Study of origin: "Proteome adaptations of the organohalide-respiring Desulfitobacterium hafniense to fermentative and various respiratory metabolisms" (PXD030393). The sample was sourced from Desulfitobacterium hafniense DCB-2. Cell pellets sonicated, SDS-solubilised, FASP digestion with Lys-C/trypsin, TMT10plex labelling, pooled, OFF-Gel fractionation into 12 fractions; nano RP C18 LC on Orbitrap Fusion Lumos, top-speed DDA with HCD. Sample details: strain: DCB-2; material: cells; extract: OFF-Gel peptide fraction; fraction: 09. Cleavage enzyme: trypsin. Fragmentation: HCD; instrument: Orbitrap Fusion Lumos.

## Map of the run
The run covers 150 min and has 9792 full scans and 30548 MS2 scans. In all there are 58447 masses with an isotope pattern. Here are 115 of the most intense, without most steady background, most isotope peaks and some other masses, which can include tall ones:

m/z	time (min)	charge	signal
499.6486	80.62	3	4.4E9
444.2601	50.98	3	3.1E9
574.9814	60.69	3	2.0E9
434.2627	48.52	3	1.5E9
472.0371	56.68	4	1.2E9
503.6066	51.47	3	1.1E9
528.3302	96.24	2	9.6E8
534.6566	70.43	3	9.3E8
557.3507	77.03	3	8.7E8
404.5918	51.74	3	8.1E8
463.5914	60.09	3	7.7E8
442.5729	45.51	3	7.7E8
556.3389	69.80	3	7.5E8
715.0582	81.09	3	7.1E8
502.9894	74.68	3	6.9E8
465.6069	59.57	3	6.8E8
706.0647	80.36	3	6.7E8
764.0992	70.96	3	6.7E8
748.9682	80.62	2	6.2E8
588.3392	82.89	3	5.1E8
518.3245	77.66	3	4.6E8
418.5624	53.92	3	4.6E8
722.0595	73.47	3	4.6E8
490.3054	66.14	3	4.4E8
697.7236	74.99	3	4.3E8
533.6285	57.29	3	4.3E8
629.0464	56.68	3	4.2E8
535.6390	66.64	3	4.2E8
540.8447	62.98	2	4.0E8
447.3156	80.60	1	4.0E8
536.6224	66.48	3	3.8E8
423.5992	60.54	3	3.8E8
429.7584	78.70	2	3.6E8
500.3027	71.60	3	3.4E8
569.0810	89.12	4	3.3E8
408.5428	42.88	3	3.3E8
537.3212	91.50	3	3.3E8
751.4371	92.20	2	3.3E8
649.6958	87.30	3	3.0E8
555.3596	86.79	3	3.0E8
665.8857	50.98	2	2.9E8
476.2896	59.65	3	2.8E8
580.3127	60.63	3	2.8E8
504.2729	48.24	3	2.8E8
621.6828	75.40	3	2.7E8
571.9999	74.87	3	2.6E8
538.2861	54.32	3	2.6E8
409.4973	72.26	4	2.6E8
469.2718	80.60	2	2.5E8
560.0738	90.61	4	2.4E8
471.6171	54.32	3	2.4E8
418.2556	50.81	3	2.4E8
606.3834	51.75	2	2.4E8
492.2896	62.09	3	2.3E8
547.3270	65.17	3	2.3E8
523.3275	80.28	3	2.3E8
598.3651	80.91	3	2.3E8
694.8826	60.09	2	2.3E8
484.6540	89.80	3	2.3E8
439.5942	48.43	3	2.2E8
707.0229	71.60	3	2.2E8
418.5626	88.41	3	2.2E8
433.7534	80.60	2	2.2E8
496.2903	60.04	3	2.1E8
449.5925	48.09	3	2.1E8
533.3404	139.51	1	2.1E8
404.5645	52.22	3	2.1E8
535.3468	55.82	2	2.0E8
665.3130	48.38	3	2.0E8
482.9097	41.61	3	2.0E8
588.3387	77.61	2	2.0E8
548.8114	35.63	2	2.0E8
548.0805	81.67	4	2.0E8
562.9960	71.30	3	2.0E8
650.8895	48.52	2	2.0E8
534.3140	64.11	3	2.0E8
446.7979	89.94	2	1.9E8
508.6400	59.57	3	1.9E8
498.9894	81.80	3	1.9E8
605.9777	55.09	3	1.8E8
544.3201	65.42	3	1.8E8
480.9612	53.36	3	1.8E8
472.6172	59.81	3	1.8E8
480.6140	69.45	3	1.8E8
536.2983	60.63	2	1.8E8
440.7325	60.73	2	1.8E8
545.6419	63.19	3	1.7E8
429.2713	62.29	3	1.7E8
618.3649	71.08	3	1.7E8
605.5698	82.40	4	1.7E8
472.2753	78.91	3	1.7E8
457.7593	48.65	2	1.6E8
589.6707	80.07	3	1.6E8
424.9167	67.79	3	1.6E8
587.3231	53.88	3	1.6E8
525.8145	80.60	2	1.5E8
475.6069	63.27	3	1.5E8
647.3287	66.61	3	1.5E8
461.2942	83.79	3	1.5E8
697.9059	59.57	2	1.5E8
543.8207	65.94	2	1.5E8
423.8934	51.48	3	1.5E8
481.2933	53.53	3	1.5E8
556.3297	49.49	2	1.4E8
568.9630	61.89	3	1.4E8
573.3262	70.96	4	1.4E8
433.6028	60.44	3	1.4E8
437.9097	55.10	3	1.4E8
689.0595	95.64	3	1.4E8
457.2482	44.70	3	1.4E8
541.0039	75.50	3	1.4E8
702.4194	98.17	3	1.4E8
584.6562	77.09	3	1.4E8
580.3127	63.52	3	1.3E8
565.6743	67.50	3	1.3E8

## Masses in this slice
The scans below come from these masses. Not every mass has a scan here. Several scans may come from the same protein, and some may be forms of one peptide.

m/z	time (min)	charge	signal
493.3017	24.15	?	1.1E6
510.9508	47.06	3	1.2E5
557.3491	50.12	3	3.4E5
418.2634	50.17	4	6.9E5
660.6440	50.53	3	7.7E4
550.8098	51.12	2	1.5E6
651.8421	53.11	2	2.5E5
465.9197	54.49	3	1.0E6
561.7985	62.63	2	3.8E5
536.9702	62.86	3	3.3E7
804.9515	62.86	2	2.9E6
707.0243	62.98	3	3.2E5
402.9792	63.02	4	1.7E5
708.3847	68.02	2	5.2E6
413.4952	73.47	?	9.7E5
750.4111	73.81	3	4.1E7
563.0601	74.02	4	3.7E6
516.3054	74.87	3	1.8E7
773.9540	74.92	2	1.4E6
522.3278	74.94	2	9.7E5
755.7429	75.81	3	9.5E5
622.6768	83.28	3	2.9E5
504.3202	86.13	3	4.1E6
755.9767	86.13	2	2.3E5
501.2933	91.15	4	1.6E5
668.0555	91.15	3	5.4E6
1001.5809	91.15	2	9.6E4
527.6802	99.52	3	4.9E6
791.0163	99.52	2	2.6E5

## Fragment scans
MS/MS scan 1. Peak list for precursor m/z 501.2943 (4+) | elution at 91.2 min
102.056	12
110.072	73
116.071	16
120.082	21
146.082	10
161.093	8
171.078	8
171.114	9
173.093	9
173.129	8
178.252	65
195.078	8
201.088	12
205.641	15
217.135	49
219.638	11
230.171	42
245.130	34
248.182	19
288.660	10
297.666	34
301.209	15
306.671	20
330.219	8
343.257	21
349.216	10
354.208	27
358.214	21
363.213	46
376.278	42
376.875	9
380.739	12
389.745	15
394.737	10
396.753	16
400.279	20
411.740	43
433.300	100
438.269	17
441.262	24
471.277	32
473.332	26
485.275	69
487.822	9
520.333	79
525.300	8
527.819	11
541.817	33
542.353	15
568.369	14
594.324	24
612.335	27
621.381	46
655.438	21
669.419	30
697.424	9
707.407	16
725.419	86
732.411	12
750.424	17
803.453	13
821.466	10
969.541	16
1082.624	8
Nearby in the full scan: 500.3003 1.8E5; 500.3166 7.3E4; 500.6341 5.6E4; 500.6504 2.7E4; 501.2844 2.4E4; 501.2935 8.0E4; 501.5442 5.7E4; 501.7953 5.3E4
Peak identities: 376.278 -> y1, 433.300 -> y2, 520.333 -> y3, 621.381 -> y4, 750.424 -> y5, 821.466 -> y6, 301.209 -> b1, 438.269 -> b2, 219.638 -> b2^2+, 525.300 -> b3, 612.335 -> b4, 306.671 -> b4^2+, 725.419 -> b5, 363.213 -> b5^2+, 411.740 -> b6^2+, 969.541 -> b7, 485.275 -> b7^2+, 1082.624 -> b8, 541.817 -> b8^2+, 732.411 -> y5-18, 803.453 -> y6-18, 594.324 -> b4-18, 297.666 -> b4-18^2+, 707.407 -> b5-18, 354.208 -> b5-18^2+, 697.424 -> a5, 171.114 -> internal VA, 173.093 -> internal AE-28, 201.088 -> internal AE, 217.135 -> internal PF-28, 245.130 -> internal PF, 358.214 -> internal LPF, 102.056 -> imm(E), 110.072 -> imm(H), 120.082 -> imm(F), 230.171 -> whole tag
First choice: [TMT6plex]-AHSSLPFLVAETSGK[TMT6plex]
ID confidence: confident, 99%
Protein: Molybdopterin oxidoreductase (Dhaf_3471, B8FQ28)

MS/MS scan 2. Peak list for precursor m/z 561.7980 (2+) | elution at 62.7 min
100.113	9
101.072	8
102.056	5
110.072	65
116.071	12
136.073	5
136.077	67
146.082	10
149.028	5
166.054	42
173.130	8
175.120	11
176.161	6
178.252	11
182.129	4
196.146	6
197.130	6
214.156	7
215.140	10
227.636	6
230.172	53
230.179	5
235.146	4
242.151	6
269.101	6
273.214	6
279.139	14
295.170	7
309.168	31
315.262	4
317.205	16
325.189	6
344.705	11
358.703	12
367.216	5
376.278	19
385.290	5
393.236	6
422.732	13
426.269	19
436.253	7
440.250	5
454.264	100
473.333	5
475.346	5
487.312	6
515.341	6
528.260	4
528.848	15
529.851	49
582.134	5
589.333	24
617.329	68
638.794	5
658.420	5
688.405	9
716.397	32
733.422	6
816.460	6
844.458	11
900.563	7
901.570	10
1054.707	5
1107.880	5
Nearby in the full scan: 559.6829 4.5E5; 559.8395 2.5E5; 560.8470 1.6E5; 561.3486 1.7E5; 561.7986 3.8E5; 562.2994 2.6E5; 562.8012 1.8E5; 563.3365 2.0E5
Peak identities: 166.054 -> y1, 279.139 -> y2, 317.205 -> b1, 454.264 -> b2, 617.329 -> b3, 716.397 -> b4, 358.703 -> b4^2+, 844.458 -> b5, 422.732 -> b5^2+, 102.056 -> y1-64, 215.140 -> y2-64, 436.253 -> b2-18, 426.269 -> a2, 589.333 -> a3, 688.405 -> a4, 816.460 -> a5, 214.156 -> internal QL-28, 242.151 -> internal QL, 528.260 -> internal HYVQ, 101.072 -> imm(Q), 110.072 -> imm(H), 136.077 -> imm(Y), 230.172 -> whole tag
First choice: [TMT6plex]-SHYVQLM[Oxidation]
ID confidence: confident, 99%
Protein: Molybdopterin oxidoreductase (Dhaf_3471, B8FQ28)

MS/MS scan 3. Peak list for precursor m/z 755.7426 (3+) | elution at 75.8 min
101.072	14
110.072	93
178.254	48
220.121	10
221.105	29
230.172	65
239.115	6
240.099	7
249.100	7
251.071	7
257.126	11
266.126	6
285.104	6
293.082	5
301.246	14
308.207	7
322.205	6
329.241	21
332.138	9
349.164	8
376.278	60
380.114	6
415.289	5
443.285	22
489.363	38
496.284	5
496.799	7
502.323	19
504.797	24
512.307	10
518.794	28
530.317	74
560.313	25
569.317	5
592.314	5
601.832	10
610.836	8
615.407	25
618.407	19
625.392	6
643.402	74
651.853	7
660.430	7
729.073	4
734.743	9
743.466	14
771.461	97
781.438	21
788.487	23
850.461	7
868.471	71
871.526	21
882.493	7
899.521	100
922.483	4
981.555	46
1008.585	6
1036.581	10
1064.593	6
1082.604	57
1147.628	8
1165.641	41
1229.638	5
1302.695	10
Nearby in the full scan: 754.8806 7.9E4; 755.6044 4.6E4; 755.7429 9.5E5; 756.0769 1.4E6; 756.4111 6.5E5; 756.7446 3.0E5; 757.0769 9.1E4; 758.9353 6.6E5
Peak identities: 376.278 -> y1, 489.363 -> y2, 618.407 -> y3, 781.438 -> y4, 868.471 -> y5, 981.555 -> y6, 1082.604 -> y7, 1229.638 -> y8, 329.241 -> b1, 443.285 -> b2, 530.317 -> b3, 643.402 -> b4, 771.461 -> b5, 899.521 -> b6, 1036.581 -> b7, 518.794 -> b7^2+, 592.314 -> b8^2+, 850.461 -> y5-18, 1064.593 -> y7-18, 1165.641 -> y8-64, 1302.695 -> y9-64, 512.307 -> b3-18, 625.392 -> b4-18, 882.493 -> b6-17, 301.246 -> a1, 415.289 -> a2, 502.323 -> a3, 615.407 -> a4, 743.466 -> a5, 871.526 -> a6, 1008.585 -> a7, 251.071 -> internal SM[Dioxidation], 257.126 -> internal QQ, 266.126 -> internal QH, 285.104 -> internal HM[Oxidation], 293.082 -> internal M[Dioxidation]E, 380.114 -> internal SM[Dioxidation]E, 101.072 -> imm(Q), 110.072 -> imm(H), 230.172 -> whole tag
First choice: [TMT6plex]-VNSIQQHM[Oxidation]TLSM[Dioxidation]ELK[TMT6plex]
ID confidence: fairly confident, 90%
Protein: Peptidoglycan-binding LysM (Dhaf_2273, B8FSU3)

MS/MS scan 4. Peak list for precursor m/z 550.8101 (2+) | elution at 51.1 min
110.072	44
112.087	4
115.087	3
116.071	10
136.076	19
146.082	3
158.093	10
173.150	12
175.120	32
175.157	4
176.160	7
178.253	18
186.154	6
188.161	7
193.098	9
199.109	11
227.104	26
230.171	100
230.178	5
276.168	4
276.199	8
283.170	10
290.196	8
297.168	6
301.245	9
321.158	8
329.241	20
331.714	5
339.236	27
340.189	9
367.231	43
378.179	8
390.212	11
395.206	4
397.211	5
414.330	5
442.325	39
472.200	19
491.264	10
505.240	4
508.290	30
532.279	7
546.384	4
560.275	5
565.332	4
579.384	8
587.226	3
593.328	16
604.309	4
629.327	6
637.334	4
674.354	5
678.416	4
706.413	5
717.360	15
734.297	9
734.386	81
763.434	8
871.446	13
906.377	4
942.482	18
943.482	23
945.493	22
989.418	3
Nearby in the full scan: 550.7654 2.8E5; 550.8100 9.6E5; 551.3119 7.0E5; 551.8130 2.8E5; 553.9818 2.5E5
Peak identities: 175.120 -> y1, 395.206 -> y3, 508.290 -> y4, 637.334 -> y5, 734.386 -> y6, 367.231 -> b1, 593.328 -> b3, 706.413 -> b4, 763.434 -> b5, 158.093 -> y1-17, 321.158 -> y2-17, 378.179 -> y3-17, 491.264 -> y4-17, 717.360 -> y6-17, 339.236 -> a1, 565.332 -> a3, 678.416 -> a4, 199.109 -> internal PE-28, 227.104 -> internal PE, 340.189 -> internal PEI, 397.211 -> internal PEIG, 560.275 -> internal PEIGY, 110.072 -> imm(H), 112.087 -> imm(R-17), 136.076 -> imm(Y), 230.171 -> whole tag
First choice: [TMT6plex]-HPEIGYR
ID confidence: confident, 99%
Protein: Diguanylate cyclase and metal dependent phosphohydrolase (Dhaf_2264, B8FST4)

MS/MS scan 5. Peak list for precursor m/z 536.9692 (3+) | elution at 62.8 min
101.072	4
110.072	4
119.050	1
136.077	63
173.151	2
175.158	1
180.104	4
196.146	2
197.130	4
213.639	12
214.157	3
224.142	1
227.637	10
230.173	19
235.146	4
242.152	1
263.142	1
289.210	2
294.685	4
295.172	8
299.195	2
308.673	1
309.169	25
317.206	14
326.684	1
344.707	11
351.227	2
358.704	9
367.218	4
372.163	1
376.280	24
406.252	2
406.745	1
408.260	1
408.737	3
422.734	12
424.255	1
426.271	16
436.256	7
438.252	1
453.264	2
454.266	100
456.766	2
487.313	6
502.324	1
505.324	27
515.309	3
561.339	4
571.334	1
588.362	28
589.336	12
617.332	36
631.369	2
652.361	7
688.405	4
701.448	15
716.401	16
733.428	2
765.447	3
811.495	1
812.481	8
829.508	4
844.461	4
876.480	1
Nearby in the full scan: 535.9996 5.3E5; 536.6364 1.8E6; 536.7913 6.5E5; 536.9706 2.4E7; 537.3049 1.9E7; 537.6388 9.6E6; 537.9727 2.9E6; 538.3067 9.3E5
Relative to scan 2, the neutral mass is about 486.30 Da heavier. The peaks in common include that scan's b1, b2, b3, b4, b4^2+, b5 and b5^2+. Moved by the same mass: that scan's y1 to 652.361 (y3 here), y2 to 765.447 (y4 here).
Peak identities: 376.280 -> y1, 505.324 -> y2, 652.361 -> y3, 326.684 -> y3^2+, 765.447 -> y4, 317.206 -> b1, 454.266 -> b2, 227.637 -> b2^2+, 617.332 -> b3, 309.169 -> b3^2+, 716.401 -> b4, 358.704 -> b4^2+, 844.461 -> b5, 422.734 -> b5^2+, 487.313 -> y2-18, 588.362 -> y3-64, 294.685 -> y3-64^2+, 701.448 -> y4-64, 829.508 -> y5-64, 876.480 -> y5-17, 438.252 -> y5-18^2+, 436.256 -> b2-18, 289.210 -> a1, 426.271 -> a2, 589.336 -> a3, 688.405 -> a4, 214.157 -> internal QL-28, 235.146 -> internal YV-28, 242.152 -> internal QL, 263.142 -> internal YV, 101.072 -> imm(Q), 110.072 -> imm(H), 136.077 -> imm(Y), 230.173 -> whole tag
First choice: [TMT6plex]-SHYVQLM[Oxidation]EK[TMT6plex]
ID confidence: confident, 99%
Protein: Molybdopterin oxidoreductase (Dhaf_3471, B8FQ28)

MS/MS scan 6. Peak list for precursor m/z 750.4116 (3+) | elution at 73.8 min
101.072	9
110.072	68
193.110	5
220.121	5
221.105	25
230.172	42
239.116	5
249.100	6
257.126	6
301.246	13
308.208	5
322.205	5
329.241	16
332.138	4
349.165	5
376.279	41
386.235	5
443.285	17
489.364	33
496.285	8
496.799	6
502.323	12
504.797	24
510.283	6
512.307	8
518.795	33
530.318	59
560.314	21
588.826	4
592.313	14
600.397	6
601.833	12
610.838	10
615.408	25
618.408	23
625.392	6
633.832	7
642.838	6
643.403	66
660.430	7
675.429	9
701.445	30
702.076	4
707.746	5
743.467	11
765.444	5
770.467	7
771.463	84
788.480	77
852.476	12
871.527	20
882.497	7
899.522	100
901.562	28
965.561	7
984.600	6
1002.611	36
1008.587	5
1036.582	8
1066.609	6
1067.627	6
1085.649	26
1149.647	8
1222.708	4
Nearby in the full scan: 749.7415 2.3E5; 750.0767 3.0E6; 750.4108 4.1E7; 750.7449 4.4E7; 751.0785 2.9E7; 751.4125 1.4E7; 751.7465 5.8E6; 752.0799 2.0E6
Against scan 3, the neutral mass is about 15.99 Da lighter. Shared peaks include scan 3's b5, b6, b7, b7^2+, b8^2+, y1, y2 and y3. Shifted by that mass: that scan's y4 to 765.444, y5 to 852.476, y6 to 965.561, y7 to 1066.609.
Peak identities: 376.279 -> y1, 489.364 -> y2, 618.408 -> y3, 765.444 -> y4, 852.476 -> y5, 965.561 -> y6, 1066.609 -> y7, 329.241 -> b1, 443.285 -> b2, 530.318 -> b3, 643.403 -> b4, 771.463 -> b5, 899.522 -> b6, 1036.582 -> b7, 518.795 -> b7^2+, 592.313 -> b8^2+, 642.838 -> b9^2+, 600.397 -> y3-18, 701.445 -> y4-64, 788.480 -> y5-64, 901.562 -> y6-64, 1002.611 -> y7-64, 1149.647 -> y8-64, 512.307 -> b3-18, 625.392 -> b4-18, 882.497 -> b6-17, 510.283 -> b7-17^2+, 633.832 -> b9-18^2+, 301.246 -> a1, 502.323 -> a3, 615.408 -> a4, 743.467 -> a5, 871.527 -> a6, 1008.587 -> a7, 257.126 -> internal QQ, 101.072 -> imm(Q), 110.072 -> imm(H), 230.172 -> whole tag
First choice: [TMT6plex]-VNSIQQHM[Oxidation]TLSM[Oxidation]ELK[TMT6plex]
ID confidence: confident, 99%
Protein: Peptidoglycan-binding LysM (Dhaf_2273, B8FSU3)

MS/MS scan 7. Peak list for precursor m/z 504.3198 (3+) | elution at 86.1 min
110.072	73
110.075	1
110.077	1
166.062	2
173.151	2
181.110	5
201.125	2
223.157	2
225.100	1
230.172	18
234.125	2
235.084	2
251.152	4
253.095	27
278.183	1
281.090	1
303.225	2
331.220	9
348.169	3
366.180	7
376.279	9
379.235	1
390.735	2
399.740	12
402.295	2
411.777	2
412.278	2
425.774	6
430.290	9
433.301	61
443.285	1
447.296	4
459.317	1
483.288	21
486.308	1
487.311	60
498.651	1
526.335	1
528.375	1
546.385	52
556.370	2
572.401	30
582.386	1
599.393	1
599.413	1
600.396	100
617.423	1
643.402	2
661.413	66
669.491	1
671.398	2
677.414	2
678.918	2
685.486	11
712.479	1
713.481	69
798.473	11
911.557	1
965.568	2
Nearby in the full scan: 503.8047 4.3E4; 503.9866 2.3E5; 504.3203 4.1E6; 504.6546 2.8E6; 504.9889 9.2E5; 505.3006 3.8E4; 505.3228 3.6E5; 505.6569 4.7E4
Peak identities: 376.279 -> y1, 433.301 -> y2, 546.385 -> y3, 661.413 -> y4, 798.473 -> y5, 399.740 -> y5^2+, 911.557 -> y6, 331.220 -> b1, 430.290 -> b2, 487.311 -> b3, 600.396 -> b4, 713.481 -> b5, 425.774 -> b6^2+, 965.568 -> b7, 483.288 -> b7^2+, 528.375 -> y3-18, 643.402 -> y4-18, 390.735 -> y5-18^2+, 412.278 -> b2-18, 582.386 -> b4-18, 303.225 -> a1, 402.295 -> a2, 459.317 -> a3, 572.401 -> a4, 685.486 -> a5, 223.157 -> internal LH-28, 225.100 -> internal HD-28, 251.152 -> internal LH, 253.095 -> internal HD, 366.180 -> internal LHD, 110.072 -> imm(H), 230.172 -> whole tag
First choice: [TMT6plex]-TVGLLHDIGK[TMT6plex]
ID confidence: confident, 99%
Protein: Diguanylate cyclase and metal dependent phosphohydrolase (Dhaf_2264, B8FST4)

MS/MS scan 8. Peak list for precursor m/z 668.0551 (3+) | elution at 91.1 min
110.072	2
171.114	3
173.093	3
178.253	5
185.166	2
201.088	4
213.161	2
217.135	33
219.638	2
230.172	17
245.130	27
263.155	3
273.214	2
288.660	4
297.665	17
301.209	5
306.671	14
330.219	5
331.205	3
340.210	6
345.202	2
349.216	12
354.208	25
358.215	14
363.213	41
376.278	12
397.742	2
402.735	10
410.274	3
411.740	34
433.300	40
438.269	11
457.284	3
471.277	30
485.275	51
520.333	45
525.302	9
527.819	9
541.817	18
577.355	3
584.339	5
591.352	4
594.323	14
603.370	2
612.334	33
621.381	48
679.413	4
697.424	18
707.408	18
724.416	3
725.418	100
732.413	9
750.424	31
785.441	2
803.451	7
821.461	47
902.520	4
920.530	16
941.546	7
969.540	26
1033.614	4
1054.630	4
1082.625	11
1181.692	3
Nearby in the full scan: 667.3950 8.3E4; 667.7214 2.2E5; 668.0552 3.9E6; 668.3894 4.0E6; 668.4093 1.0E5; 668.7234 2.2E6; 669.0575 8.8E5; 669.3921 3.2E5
The same neutral mass as scan 1, in a different charge state and at about the same time. Recurring here: that scan's b8, b8^2+, y1, y2, y3, y4, y5 and y6.
Peak identities: 376.278 -> y1, 433.300 -> y2, 520.333 -> y3, 621.381 -> y4, 750.424 -> y5, 821.461 -> y6, 920.530 -> y7, 1033.614 -> y8, 301.209 -> b1, 438.269 -> b2, 219.638 -> b2^2+, 525.302 -> b3, 263.155 -> b3^2+, 612.334 -> b4, 306.671 -> b4^2+, 725.418 -> b5, 363.213 -> b5^2+, 411.740 -> b6^2+, 969.540 -> b7, 485.275 -> b7^2+, 1082.625 -> b8, 541.817 -> b8^2+, 1181.692 -> b9, 591.352 -> b9^2+, 603.370 -> y4-18, 732.413 -> y5-18, 803.451 -> y6-18, 902.520 -> y7-18, 594.323 -> b4-18, 297.665 -> b4-18^2+, 707.408 -> b5-18, 354.208 -> b5-18^2+, 402.735 -> b6-18^2+, 273.214 -> a1, 410.274 -> a2, 584.339 -> a4, 697.424 -> a5, 941.546 -> a7, 1054.630 -> a8, 171.114 -> internal VA, 173.093 -> internal AE-28, 185.166 -> internal LV-28, 201.088 -> internal AE, 213.161 -> internal LV, 217.135 -> internal PF-28, 245.130 -> internal PF, 358.215 -> internal LPF, 457.284 -> internal PFLV, 110.072 -> imm(H), 230.172 -> whole tag
First choice: [TMT6plex]-AHSSLPFLVAETSGK[TMT6plex]
ID confidence: confident, 99%
Protein: Molybdopterin oxidoreductase (Dhaf_3471, B8FQ28)

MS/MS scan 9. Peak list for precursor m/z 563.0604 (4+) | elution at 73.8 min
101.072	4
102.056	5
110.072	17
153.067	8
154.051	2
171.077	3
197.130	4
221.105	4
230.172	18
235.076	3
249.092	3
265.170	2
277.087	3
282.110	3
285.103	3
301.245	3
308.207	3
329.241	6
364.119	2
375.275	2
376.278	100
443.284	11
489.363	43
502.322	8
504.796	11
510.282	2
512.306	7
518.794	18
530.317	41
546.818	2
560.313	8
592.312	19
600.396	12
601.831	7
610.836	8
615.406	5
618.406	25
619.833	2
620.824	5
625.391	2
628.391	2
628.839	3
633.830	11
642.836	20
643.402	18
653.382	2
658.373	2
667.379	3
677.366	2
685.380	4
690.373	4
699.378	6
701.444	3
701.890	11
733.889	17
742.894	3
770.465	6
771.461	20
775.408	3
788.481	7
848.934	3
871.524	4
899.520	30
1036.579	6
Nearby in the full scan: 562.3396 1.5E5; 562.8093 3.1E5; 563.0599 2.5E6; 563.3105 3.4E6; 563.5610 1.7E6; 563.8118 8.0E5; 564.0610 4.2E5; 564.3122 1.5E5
The same neutral mass as scan 6, at another charge and at about the same time. Recurring here: that scan's b6, b7, b7^2+, b8^2+, b9^2+, y1, y2 and y3.
Peak identities: 376.278 -> y1, 489.363 -> y2, 618.406 -> y3, 329.241 -> b1, 443.284 -> b2, 530.317 -> b3, 643.402 -> b4, 771.461 -> b5, 899.520 -> b6, 1036.579 -> b7, 518.794 -> b7^2+, 592.312 -> b8^2+, 642.836 -> b9^2+, 699.378 -> b10^2+, 742.894 -> b11^2+, 600.396 -> y3-18, 701.444 -> y4-64, 788.481 -> y5-64, 512.306 -> b3-18, 625.391 -> b4-18, 510.282 -> b7-17^2+, 633.830 -> b9-18^2+, 690.373 -> b10-18^2+, 733.889 -> b11-18^2+, 301.245 -> a1, 502.322 -> a3, 615.406 -> a4, 871.524 -> a6, 235.076 -> internal SM[Oxidation], 249.092 -> internal M[Oxidation]T, 277.087 -> internal M[Oxidation]E, 285.103 -> internal HM[Oxidation], 364.119 -> internal SM[Oxidation]E, 101.072 -> imm(Q), 102.056 -> imm(E), 110.072 -> imm(H), 230.172 -> whole tag
First choice: [TMT6plex]-VNSIQQHM[Oxidation]TLSM[Oxidation]ELK[TMT6plex]
ID confidence: confident, 99%
Protein: Peptidoglycan-binding LysM (Dhaf_2273, B8FSU3)

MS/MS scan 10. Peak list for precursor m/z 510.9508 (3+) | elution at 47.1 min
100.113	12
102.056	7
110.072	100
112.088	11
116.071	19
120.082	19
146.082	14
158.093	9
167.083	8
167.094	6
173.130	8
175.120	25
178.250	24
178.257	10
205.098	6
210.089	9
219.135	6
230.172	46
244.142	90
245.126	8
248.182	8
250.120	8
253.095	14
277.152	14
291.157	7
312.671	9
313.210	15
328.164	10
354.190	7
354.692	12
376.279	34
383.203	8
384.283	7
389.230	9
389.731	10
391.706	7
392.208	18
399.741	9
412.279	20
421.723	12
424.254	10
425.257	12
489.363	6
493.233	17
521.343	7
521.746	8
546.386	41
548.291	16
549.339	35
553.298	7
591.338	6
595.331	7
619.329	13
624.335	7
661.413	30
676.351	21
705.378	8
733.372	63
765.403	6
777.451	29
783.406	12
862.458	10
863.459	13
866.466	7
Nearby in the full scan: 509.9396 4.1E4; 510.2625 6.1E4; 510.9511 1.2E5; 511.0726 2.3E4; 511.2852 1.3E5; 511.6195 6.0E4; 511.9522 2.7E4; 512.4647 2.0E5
Peak identities: 376.279 -> y1, 489.363 -> y2, 546.386 -> y3, 661.413 -> y4, 399.741 -> y5^2+, 548.291 -> b4, 619.329 -> b5, 676.351 -> b6, 733.372 -> b7, 493.233 -> b9^2+, 521.746 -> b10^2+, 591.338 -> a5, 705.378 -> a7, 110.072 -> imm(H), 230.172 -> whole tag
First choice: [TMT6plex]-SSGSAGGHN[Deamidated]GIK[TMT6plex]
ID confidence: confident, 99%
Protein: Peptidyl-tRNA hydrolase (pth, B8FZA5)

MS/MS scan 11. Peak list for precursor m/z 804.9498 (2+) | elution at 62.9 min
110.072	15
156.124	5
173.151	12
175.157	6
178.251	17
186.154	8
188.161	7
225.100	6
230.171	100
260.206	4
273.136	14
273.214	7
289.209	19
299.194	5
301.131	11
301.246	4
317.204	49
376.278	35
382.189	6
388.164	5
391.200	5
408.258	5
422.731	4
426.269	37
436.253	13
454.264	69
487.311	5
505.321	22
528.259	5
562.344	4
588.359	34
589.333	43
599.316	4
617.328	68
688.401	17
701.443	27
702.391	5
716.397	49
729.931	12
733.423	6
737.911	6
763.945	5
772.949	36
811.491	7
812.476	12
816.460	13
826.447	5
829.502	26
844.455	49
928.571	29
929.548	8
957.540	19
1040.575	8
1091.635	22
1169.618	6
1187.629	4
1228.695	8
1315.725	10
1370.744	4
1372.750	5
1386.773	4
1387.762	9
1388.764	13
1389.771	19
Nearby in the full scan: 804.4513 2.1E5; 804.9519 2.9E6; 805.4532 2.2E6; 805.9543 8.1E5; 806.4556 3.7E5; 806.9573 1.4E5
The same neutral mass as scan 5, at another charge and at about the same time. The peaks in common include that scan's b1, b2, b3, b4, b5, b5^2+, y1 and y2.
Peak identities: 376.278 -> y1, 505.321 -> y2, 317.204 -> b1, 454.264 -> b2, 617.328 -> b3, 716.397 -> b4, 844.455 -> b5, 422.731 -> b5^2+, 957.540 -> b6, 487.311 -> y2-18, 588.359 -> y3-64, 701.443 -> y4-64, 829.502 -> y5-64, 928.571 -> y6-64, 1091.635 -> y7-64, 1228.695 -> y8-64, 436.253 -> b2-18, 599.316 -> b3-18, 826.447 -> b5-18, 1040.575 -> b7-64, 1169.618 -> b8-64, 289.209 -> a1, 426.269 -> a2, 589.333 -> a3, 688.401 -> a4, 816.460 -> a5, 929.548 -> a6, 772.949 -> precursor-64^2+, 273.136 -> internal HY-28, 301.131 -> internal HY, 391.200 -> internal YVQ, 528.259 -> internal HYVQ, 110.072 -> imm(H), 230.171 -> whole tag
First choice: [TMT6plex]-SHYVQLM[Oxidation]EK[TMT6plex]
ID confidence: confident, 99%
Protein: Molybdopterin oxidoreductase (Dhaf_3471, B8FQ28)

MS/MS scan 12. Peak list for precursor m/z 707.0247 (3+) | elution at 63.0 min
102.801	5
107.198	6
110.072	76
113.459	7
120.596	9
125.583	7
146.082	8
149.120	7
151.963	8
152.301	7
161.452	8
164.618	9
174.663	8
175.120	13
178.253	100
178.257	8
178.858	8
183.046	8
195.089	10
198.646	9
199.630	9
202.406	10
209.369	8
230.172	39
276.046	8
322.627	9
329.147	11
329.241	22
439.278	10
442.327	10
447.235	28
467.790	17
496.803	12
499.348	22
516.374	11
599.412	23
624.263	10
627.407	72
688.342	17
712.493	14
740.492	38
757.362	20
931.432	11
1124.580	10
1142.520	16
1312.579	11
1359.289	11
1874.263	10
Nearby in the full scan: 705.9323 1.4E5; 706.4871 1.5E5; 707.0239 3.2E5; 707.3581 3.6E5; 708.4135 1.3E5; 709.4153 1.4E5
Peak identities: no ion series assigned
First choice: not identified

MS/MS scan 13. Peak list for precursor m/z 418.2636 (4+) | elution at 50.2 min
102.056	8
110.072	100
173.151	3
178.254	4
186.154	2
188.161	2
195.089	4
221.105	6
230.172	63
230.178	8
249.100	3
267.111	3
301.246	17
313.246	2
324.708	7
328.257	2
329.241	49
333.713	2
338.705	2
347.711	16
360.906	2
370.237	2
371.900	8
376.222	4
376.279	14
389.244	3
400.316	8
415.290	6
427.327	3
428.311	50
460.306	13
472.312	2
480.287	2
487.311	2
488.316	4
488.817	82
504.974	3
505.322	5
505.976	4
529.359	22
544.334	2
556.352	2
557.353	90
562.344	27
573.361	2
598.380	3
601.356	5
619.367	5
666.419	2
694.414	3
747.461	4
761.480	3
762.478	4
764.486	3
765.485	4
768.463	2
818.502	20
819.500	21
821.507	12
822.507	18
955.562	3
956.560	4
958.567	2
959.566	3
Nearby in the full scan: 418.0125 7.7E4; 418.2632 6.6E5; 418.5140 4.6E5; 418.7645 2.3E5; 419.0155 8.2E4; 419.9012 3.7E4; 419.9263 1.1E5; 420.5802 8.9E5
Peak identities: 376.279 -> y1, 505.322 -> y2, 562.344 -> y3, 460.306 -> y4^2+, 488.817 -> y5^2+, 371.900 -> y6^3+, 329.241 -> b1, 428.311 -> b2, 557.353 -> b3, 694.414 -> b4, 347.711 -> b4^2+, 376.222 -> b5^2+, 370.237 -> b6^3+, 389.244 -> b7^3+, 487.311 -> y2-18, 544.334 -> y3-18, 338.705 -> b4-18^2+, 301.246 -> a1, 400.316 -> a2, 529.359 -> a3, 666.419 -> a4, 195.089 -> internal HG, 249.100 -> internal EH-18, 267.111 -> internal EH, 415.290 -> internal GK[TMT6plex], 472.312 -> internal GK[TMT6plex]G, 601.356 -> internal GK[TMT6plex]GE, 102.056 -> imm(E), 110.072 -> imm(H), 230.172 -> whole tag
First choice: [TMT6plex]-VVEHGK[TMT6plex]GEK[TMT6plex]
ID confidence: confident, 99%
Protein: Large ribosomal subunit protein bL21 (rplU, B8FUS3)

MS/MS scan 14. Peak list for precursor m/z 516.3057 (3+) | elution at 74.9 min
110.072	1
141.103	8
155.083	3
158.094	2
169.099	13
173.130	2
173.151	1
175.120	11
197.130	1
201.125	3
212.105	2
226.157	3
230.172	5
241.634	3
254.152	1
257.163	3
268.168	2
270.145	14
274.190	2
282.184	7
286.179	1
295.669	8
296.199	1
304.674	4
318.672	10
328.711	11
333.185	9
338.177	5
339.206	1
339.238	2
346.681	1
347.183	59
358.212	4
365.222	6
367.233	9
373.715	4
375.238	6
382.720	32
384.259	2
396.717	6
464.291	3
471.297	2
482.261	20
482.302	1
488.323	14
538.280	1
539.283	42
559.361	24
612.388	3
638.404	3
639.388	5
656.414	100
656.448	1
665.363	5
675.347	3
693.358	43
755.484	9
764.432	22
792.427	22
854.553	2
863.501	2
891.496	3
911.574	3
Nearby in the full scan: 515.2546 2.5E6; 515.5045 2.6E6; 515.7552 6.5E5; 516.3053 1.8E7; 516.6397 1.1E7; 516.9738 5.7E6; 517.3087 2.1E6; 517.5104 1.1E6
Peak identities: 175.120 -> y1, 274.190 -> y2, 375.238 -> y3, 488.323 -> y4, 559.361 -> y5, 656.414 -> y6, 328.711 -> y6^2+, 755.484 -> y7, 854.553 -> y8, 911.574 -> y9, 367.233 -> b1, 482.261 -> b2, 241.634 -> b2^2+, 539.283 -> b3, 270.145 -> b3^2+, 318.672 -> b4^2+, 693.358 -> b5, 347.183 -> b5^2+, 792.427 -> b6, 396.717 -> b6^2+, 891.496 -> b7, 158.094 -> y1-17, 257.163 -> y2-17, 358.212 -> y3-17, 471.297 -> y4-17, 638.404 -> y6-18, 639.388 -> y6-17, 675.347 -> b5-18, 338.177 -> b5-18^2+, 339.238 -> a1, 665.363 -> a5, 764.432 -> a6, 863.501 -> a7, 141.103 -> internal PA-28, 155.083 -> internal GP, 169.099 -> internal PA, 173.130 -> internal TV-28, 197.130 -> internal VP, 201.125 -> internal TV, 212.105 -> internal GPG, 254.152 -> internal PGV, 268.168 -> internal VPA, 282.184 -> internal PAL, 286.179 -> internal ALT, 296.199 -> internal VVP, 482.302 -> internal PALTV, 110.072 -> imm(H), 230.172 -> whole tag
First choice: [TMT6plex]-HDGPGVVPALTVR
ID confidence: confident, 99%
Protein: Molybdopterin oxidoreductase (Dhaf_3471, B8FQ28)

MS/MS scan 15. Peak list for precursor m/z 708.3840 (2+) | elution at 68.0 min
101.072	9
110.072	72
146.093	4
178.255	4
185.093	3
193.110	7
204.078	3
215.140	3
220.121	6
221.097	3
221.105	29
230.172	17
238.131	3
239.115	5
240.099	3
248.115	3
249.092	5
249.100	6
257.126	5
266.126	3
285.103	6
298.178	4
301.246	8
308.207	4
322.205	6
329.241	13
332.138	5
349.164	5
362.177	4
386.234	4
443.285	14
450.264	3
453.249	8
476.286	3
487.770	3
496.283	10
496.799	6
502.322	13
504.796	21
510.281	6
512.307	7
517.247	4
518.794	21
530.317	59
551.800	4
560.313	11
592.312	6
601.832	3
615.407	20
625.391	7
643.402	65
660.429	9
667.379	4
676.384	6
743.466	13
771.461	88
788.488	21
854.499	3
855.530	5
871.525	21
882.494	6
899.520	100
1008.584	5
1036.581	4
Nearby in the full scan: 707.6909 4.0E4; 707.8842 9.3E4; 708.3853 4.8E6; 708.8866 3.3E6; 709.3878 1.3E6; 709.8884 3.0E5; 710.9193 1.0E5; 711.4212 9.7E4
Compared with scan 9, the neutral mass is about 833.46 Da lighter. Shared peaks include scan 9's b2, b3, b4, b5, b6, b7, b7^2+ and b8^2+.
Peak identities: 517.247 -> y4, 329.241 -> b1, 443.285 -> b2, 530.317 -> b3, 643.402 -> b4, 771.461 -> b5, 899.520 -> b6, 1036.581 -> b7, 518.794 -> b7^2+, 592.312 -> b8^2+, 215.140 -> y2-18, 362.177 -> y3-18, 453.249 -> y4-64, 512.307 -> b3-18, 625.391 -> b4-18, 882.494 -> b6-17, 510.281 -> b7-17^2+, 301.246 -> a1, 502.322 -> a3, 615.407 -> a4, 743.466 -> a5, 871.525 -> a6, 1008.584 -> a7, 676.384 -> precursor-64^2+, 221.097 -> internal M[Oxidation]T-28, 238.131 -> internal QH-28, 249.092 -> internal M[Oxidation]T, 257.126 -> internal QQ, 266.126 -> internal QH, 285.103 -> internal HM[Oxidation], 101.072 -> imm(Q), 110.072 -> imm(H), 230.172 -> whole tag
First choice: [TMT6plex]-VNSIQQHM[Oxidation]TL
ID confidence: confident, 99%
Protein: Peptidoglycan-binding LysM (Dhaf_2273, B8FSU3)

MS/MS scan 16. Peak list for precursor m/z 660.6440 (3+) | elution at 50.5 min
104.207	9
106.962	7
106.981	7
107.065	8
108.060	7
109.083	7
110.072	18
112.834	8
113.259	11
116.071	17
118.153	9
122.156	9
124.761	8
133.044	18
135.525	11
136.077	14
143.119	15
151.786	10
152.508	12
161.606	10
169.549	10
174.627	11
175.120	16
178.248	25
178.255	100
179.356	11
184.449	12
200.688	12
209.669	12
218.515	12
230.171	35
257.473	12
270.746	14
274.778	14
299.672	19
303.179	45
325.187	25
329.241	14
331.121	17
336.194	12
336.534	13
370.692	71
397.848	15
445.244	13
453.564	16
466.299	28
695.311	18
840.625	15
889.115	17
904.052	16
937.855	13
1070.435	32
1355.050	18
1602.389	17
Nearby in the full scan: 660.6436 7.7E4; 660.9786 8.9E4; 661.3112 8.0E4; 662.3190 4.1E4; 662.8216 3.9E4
Peak identities: 175.120 -> y1, 303.179 -> y2, 695.311 -> y5, 1070.435 -> y8, 329.241 -> b1, 466.299 -> b2, 370.692 -> b4^2+, 110.072 -> imm(H), 133.044 -> imm(C(cam)), 136.077 -> imm(Y), 230.171 -> whole tag
First choice: [TMT6plex]-VHC[Carbamidomethyl]NAVNC[Carbamidomethyl]TYNDQR
ID confidence: confident, 99%
Protein: DUF1540 domain-containing protein (Dhaf_2953, B8FYQ3)

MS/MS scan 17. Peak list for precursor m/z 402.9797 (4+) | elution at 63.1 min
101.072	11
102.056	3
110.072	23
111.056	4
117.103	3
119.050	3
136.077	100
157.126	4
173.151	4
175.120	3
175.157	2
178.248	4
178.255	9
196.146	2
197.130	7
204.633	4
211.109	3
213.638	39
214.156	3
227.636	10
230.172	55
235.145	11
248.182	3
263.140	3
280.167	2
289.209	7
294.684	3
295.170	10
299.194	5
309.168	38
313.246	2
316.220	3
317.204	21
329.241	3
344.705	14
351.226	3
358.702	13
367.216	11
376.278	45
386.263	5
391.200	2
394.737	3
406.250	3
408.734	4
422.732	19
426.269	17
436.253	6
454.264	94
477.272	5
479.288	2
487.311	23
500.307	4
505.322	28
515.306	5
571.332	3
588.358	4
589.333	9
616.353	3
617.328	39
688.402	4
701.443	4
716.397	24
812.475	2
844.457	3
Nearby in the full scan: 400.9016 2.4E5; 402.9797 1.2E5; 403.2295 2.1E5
The same neutral mass as scan 5, at another charge and at about the same time. The peaks in common include that scan's b3, b3^2+, b4, b4^2+, b5, b5^2+, y1 and y2.
Peak identities: 376.278 -> y1, 505.322 -> y2, 317.204 -> b1, 454.264 -> b2, 227.636 -> b2^2+, 617.328 -> b3, 309.168 -> b3^2+, 716.397 -> b4, 358.702 -> b4^2+, 844.457 -> b5, 422.732 -> b5^2+, 487.311 -> y2-18, 588.358 -> y3-64, 701.443 -> y4-64, 436.253 -> b2-18, 289.209 -> a1, 426.269 -> a2, 589.333 -> a3, 688.402 -> a4, 235.145 -> internal YV-28, 263.140 -> internal YV, 391.200 -> internal YVQ, 101.072 -> imm(Q), 102.056 -> imm(E), 110.072 -> imm(H), 136.077 -> imm(Y), 230.172 -> whole tag
First choice: [TMT6plex]-SHYVQLM[Oxidation]EK[TMT6plex]
ID confidence: confident, 99%
Protein: Molybdopterin oxidoreductase (Dhaf_3471, B8FQ28)

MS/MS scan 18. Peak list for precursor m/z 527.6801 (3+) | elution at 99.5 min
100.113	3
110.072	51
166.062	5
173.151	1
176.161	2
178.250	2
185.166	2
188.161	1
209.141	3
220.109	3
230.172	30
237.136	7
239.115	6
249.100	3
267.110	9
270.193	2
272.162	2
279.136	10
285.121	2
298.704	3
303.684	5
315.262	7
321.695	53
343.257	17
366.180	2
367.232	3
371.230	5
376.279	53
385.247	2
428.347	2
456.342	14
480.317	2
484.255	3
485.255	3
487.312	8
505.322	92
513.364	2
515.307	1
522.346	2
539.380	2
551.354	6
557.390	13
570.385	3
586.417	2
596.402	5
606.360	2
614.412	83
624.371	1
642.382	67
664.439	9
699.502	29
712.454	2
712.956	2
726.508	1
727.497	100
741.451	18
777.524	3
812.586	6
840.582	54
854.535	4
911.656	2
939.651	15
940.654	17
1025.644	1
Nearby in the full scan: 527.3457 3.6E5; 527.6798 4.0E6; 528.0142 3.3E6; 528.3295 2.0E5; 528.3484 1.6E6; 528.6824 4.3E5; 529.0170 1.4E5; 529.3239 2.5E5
Peak identities: 376.279 -> y1, 505.322 -> y2, 642.382 -> y3, 321.695 -> y3^2+, 741.451 -> y4, 371.230 -> y4^2+, 854.535 -> y5, 343.257 -> b1, 456.342 -> b2, 557.390 -> b3, 614.412 -> b4, 727.497 -> b5, 840.582 -> b6, 939.651 -> b7, 487.312 -> y2-18, 624.371 -> y3-18, 539.380 -> b3-18, 596.402 -> b4-18, 315.262 -> a1, 428.347 -> a2, 586.417 -> a4, 699.502 -> a5, 812.586 -> a6, 911.656 -> a7, 209.141 -> internal VH-28, 237.136 -> internal VH, 239.115 -> internal HE-28, 249.100 -> internal HE-18, 267.110 -> internal HE, 272.162 -> internal LTG, 366.180 -> internal VHE, 385.247 -> internal LTGL, 110.072 -> imm(H), 230.172 -> whole tag, 940.654 -> b7 isotope
First choice: [TMT6plex]-LLTGLLVHEK[TMT6plex]
ID confidence: confident, 99%
Protein: Serine-type D-Ala-D-Ala carboxypeptidase (Dhaf_2716, B8FWD0)

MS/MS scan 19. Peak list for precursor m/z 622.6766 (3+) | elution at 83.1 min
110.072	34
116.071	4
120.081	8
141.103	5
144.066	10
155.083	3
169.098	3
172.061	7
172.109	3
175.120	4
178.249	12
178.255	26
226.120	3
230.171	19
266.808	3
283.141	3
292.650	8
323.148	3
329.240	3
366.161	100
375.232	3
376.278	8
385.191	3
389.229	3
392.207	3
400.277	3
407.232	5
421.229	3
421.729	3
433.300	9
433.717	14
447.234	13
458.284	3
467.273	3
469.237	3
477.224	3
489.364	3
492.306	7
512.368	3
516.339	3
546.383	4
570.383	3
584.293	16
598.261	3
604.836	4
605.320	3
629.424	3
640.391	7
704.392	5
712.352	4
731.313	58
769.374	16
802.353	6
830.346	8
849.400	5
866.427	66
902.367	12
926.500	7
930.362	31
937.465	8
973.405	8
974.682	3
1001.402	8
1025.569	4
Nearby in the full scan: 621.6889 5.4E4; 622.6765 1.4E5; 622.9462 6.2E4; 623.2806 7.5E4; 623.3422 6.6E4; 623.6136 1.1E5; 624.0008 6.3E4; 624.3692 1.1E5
Peak identities: 376.278 -> y1, 433.300 -> y2, 546.383 -> y3, 926.500 -> y6, 1025.569 -> y7, 458.284 -> b2, 605.320 -> b3, 704.392 -> b4, 421.229 -> b5^2+, 640.391 -> b4-64, 110.072 -> imm(H), 230.171 -> whole tag
First choice: [TMT6plex]-IDM[Oxidation]VHVGYC[Carbamidomethyl]IGK[TMT6plex]
ID confidence: fairly confident, 90%
Protein: GCN5-related N-acetyltransferase (Dhaf_1259, B8G1A1)

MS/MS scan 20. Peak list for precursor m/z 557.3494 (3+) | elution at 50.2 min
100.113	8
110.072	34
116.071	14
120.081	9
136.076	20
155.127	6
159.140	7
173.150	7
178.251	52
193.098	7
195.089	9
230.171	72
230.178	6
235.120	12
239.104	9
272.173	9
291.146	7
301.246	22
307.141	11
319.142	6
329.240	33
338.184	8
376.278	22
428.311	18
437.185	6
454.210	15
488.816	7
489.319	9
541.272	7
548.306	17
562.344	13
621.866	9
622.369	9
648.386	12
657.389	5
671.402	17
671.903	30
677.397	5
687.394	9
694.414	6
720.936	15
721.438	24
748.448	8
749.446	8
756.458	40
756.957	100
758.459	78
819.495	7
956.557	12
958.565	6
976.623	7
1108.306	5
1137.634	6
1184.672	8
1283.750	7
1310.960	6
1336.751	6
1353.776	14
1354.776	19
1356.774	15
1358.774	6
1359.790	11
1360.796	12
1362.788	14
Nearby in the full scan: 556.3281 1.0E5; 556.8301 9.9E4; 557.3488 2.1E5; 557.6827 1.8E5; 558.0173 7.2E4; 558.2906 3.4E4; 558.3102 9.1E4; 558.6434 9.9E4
The same neutral mass as scan 13, in a different charge state and at about the same time. Recurring here: scan 13's b1, b2, b4, y1, y3 and y5^2+.
Peak identities: 376.278 -> y1, 562.344 -> y3, 976.623 -> y5, 488.816 -> y5^2+, 621.866 -> y7^2+, 671.402 -> y8^2+, 329.240 -> b1, 428.311 -> b2, 694.414 -> b4, 301.246 -> a1, 110.072 -> imm(H), 230.171 -> whole tag, 622.369 -> y7^2+ isotope
First choice: [TMT6plex]-VVEHGK[TMT6plex]GEK[TMT6plex]
ID confidence: confident, 99%
Protein: Large ribosomal subunit protein bL21 (rplU, B8FUS3)

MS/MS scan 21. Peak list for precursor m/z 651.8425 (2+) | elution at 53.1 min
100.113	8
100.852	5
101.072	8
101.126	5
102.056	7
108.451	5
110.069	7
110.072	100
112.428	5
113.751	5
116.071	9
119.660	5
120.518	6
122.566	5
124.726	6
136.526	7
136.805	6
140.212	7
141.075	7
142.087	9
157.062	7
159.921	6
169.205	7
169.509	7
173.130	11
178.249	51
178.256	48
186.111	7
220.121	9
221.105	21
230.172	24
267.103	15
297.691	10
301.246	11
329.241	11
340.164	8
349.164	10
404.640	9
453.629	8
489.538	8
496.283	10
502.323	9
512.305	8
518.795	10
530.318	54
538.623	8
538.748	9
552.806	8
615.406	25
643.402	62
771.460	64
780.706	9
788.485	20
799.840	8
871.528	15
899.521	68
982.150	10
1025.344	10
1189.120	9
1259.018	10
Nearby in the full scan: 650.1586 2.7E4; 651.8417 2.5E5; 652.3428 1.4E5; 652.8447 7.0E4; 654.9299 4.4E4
Against scan 15, this peptide measures about 113.08 Da lighter. The peaks in common include scan 15's b1, b3, b4, b5, b6 and b7^2+.
Peak identities: 267.103 -> y2, 329.241 -> b1, 530.318 -> b3, 643.402 -> b4, 771.460 -> b5, 899.521 -> b6, 518.795 -> b7^2+, 102.056 -> y1-18, 340.164 -> y3-64, 512.305 -> b3-18, 301.246 -> a1, 502.323 -> a3, 615.406 -> a4, 871.528 -> a6, 101.072 -> imm(Q), 110.072 -> imm(H), 230.172 -> whole tag
First choice: [TMT6plex]-VNSIQQHM[Oxidation]T
ID confidence: confident, 98%
Protein: Peptidoglycan-binding LysM (Dhaf_2273, B8FSU3)

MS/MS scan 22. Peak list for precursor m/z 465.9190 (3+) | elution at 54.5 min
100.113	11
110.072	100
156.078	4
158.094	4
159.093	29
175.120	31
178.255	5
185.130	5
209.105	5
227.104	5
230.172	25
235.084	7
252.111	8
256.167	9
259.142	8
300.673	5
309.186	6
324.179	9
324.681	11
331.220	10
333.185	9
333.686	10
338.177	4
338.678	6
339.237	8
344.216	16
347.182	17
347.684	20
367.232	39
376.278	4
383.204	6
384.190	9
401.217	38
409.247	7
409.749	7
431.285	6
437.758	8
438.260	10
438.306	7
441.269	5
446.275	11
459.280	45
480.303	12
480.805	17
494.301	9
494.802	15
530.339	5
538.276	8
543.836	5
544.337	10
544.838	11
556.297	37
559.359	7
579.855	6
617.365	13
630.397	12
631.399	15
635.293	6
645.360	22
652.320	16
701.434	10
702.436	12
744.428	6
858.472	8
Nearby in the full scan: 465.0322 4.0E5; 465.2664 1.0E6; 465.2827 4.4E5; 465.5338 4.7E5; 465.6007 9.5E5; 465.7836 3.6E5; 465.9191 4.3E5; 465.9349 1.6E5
Peak identities: 175.120 -> y1, 401.217 -> y3, 538.276 -> y4, 652.320 -> y5, 331.220 -> b1, 459.280 -> b2, 645.360 -> b3, 744.428 -> b4, 858.472 -> b5, 158.094 -> y1-17, 383.204 -> y3-18, 384.190 -> y3-17, 635.293 -> y5-17, 441.269 -> b2-18, 431.285 -> a2, 617.365 -> a3, 227.104 -> internal PE, 252.111 -> internal NH, 110.072 -> imm(H), 159.093 -> imm(W), 230.172 -> whole tag
First choice: [TMT6plex]-TQWVNHPER
ID confidence: confident, 99%
Protein: Molybdopterin oxidoreductase (Dhaf_3471, B8FQ28)

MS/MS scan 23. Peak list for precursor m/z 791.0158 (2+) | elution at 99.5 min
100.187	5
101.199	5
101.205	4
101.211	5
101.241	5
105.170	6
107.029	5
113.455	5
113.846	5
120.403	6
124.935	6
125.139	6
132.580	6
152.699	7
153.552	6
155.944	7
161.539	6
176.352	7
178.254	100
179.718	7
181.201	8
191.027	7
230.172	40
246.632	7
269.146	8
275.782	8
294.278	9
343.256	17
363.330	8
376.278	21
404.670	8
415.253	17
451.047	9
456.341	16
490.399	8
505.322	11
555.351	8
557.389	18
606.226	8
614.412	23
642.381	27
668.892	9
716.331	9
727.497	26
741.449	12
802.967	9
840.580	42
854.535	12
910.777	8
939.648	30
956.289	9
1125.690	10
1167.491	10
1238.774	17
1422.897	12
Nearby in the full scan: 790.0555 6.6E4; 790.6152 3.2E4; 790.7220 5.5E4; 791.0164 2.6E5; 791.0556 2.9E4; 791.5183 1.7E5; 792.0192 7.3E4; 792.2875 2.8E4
Same neutral mass as scan 18, at another charge and at about the same time. Recurring here: scan 18's b5, b6, b7, y1, y2, y3, y4 and y5.
Peak identities: 376.278 -> y1, 505.322 -> y2, 642.381 -> y3, 741.449 -> y4, 854.535 -> y5, 1125.690 -> y8, 1238.774 -> y9, 343.256 -> b1, 456.341 -> b2, 557.389 -> b3, 614.412 -> b4, 727.497 -> b5, 840.580 -> b6, 939.648 -> b7, 230.172 -> whole tag
First choice: [TMT6plex]-LLTGLLVHEK[TMT6plex]
ID confidence: confident, 99%
Protein: Serine-type D-Ala-D-Ala carboxypeptidase (Dhaf_2716, B8FWD0)

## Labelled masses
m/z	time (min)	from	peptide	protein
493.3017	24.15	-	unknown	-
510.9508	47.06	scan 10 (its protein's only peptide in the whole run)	[TMT6plex]-SSGSAGGHN[Deamidated]GIK[TMT6plex]	pth (rests on one peptide)
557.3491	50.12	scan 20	[TMT6plex]-VVEHGK[TMT6plex]GEK[TMT6plex]	rplU
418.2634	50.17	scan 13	[TMT6plex]-VVEHGK[TMT6plex]GEK[TMT6plex]	rplU
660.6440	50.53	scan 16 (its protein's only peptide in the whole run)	[TMT6plex]-VHC[Carbamidomethyl]NAVNC[Carbamidomethyl]TYNDQR	DUF1540 domain-containing protein (B8FYQ3) (rests on one peptide)
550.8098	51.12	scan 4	[TMT6plex]-HPEIGYR	Diguanylate cyclase and metal dependent phosphohydrolase (B8FST4)
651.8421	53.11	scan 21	[TMT6plex]-VNSIQQHM[Oxidation]T	Peptidoglycan-binding LysM (B8FSU3)
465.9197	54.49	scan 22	[TMT6plex]-TQWVNHPER	Molybdopterin oxidoreductase (B8FQ28)
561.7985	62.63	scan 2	[TMT6plex]-SHYVQLM[Oxidation]	Molybdopterin oxidoreductase (B8FQ28)
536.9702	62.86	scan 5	[TMT6plex]-SHYVQLM[Oxidation]EK[TMT6plex]	Molybdopterin oxidoreductase (B8FQ28)
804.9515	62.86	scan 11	[TMT6plex]-SHYVQLM[Oxidation]EK[TMT6plex]	Molybdopterin oxidoreductase (B8FQ28)
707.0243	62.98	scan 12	unknown	-
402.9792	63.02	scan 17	[TMT6plex]-SHYVQLM[Oxidation]EK[TMT6plex]	Molybdopterin oxidoreductase (B8FQ28)
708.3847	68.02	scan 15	[TMT6plex]-VNSIQQHM[Oxidation]TL	Peptidoglycan-binding LysM (B8FSU3)
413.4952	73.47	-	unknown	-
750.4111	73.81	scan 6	[TMT6plex]-VNSIQQHM[Oxidation]TLSM[Oxidation]ELK[TMT6plex]	Peptidoglycan-binding LysM (B8FSU3)
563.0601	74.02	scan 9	[TMT6plex]-VNSIQQHM[Oxidation]TLSM[Oxidation]ELK[TMT6plex]	Peptidoglycan-binding LysM (B8FSU3)
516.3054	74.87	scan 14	[TMT6plex]-HDGPGVVPALTVR	Molybdopterin oxidoreductase (B8FQ28)
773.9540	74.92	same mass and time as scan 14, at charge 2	[TMT6plex]-HDGPGVVPALTVR	Molybdopterin oxidoreductase (B8FQ28)
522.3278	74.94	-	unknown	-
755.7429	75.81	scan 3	[TMT6plex]-VNSIQQHM[Oxidation]TLSM[Dioxidation]ELK[TMT6plex]	Peptidoglycan-binding LysM (B8FSU3)
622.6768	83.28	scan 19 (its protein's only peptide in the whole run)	[TMT6plex]-IDM[Oxidation]VHVGYC[Carbamidomethyl]IGK[TMT6plex]	GCN5-related N-acetyltransferase (B8G1A1) (rests on one peptide)
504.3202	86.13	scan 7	[TMT6plex]-TVGLLHDIGK[TMT6plex]	Diguanylate cyclase and metal dependent phosphohydrolase (B8FST4)
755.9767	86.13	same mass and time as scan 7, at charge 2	[TMT6plex]-TVGLLHDIGK[TMT6plex]	Diguanylate cyclase and metal dependent phosphohydrolase (B8FST4)
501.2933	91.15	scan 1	[TMT6plex]-AHSSLPFLVAETSGK[TMT6plex]	Molybdopterin oxidoreductase (B8FQ28)
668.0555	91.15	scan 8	[TMT6plex]-AHSSLPFLVAETSGK[TMT6plex]	Molybdopterin oxidoreductase (B8FQ28)
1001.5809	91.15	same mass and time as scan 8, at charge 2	[TMT6plex]-AHSSLPFLVAETSGK[TMT6plex]	Molybdopterin oxidoreductase (B8FQ28)
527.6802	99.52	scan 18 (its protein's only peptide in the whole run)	[TMT6plex]-LLTGLLVHEK[TMT6plex]	Serine-type D-Ala-D-Ala carboxypeptidase (B8FWD0) (rests on one peptide)
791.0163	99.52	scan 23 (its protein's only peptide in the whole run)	[TMT6plex]-LLTGLLVHEK[TMT6plex]	Serine-type D-Ala-D-Ala carboxypeptidase (B8FWD0) (rests on one peptide)

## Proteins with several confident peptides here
- Scans 1, 2, 5, 8, 11, 14, 17 and 22: 5 peptides of Molybdopterin oxidoreductase (Dhaf_3471, B8FQ28). These scans cover residues 96-104, 289-303, 328-340 and 540-548 of its 778 residues.
- Scans 3, 6, 9, 15 and 21: 3 peptides of Peptidoglycan-binding LysM (Dhaf_2273, B8FSU3). These scans cover residues 40-54 of its 546 residues.
- Scans 4 and 7: 2 peptides of Diguanylate cyclase and metal dependent phosphohydrolase (Dhaf_2264, B8FST4). These scans cover residues 575-584 and 609-615 of its 719 residues.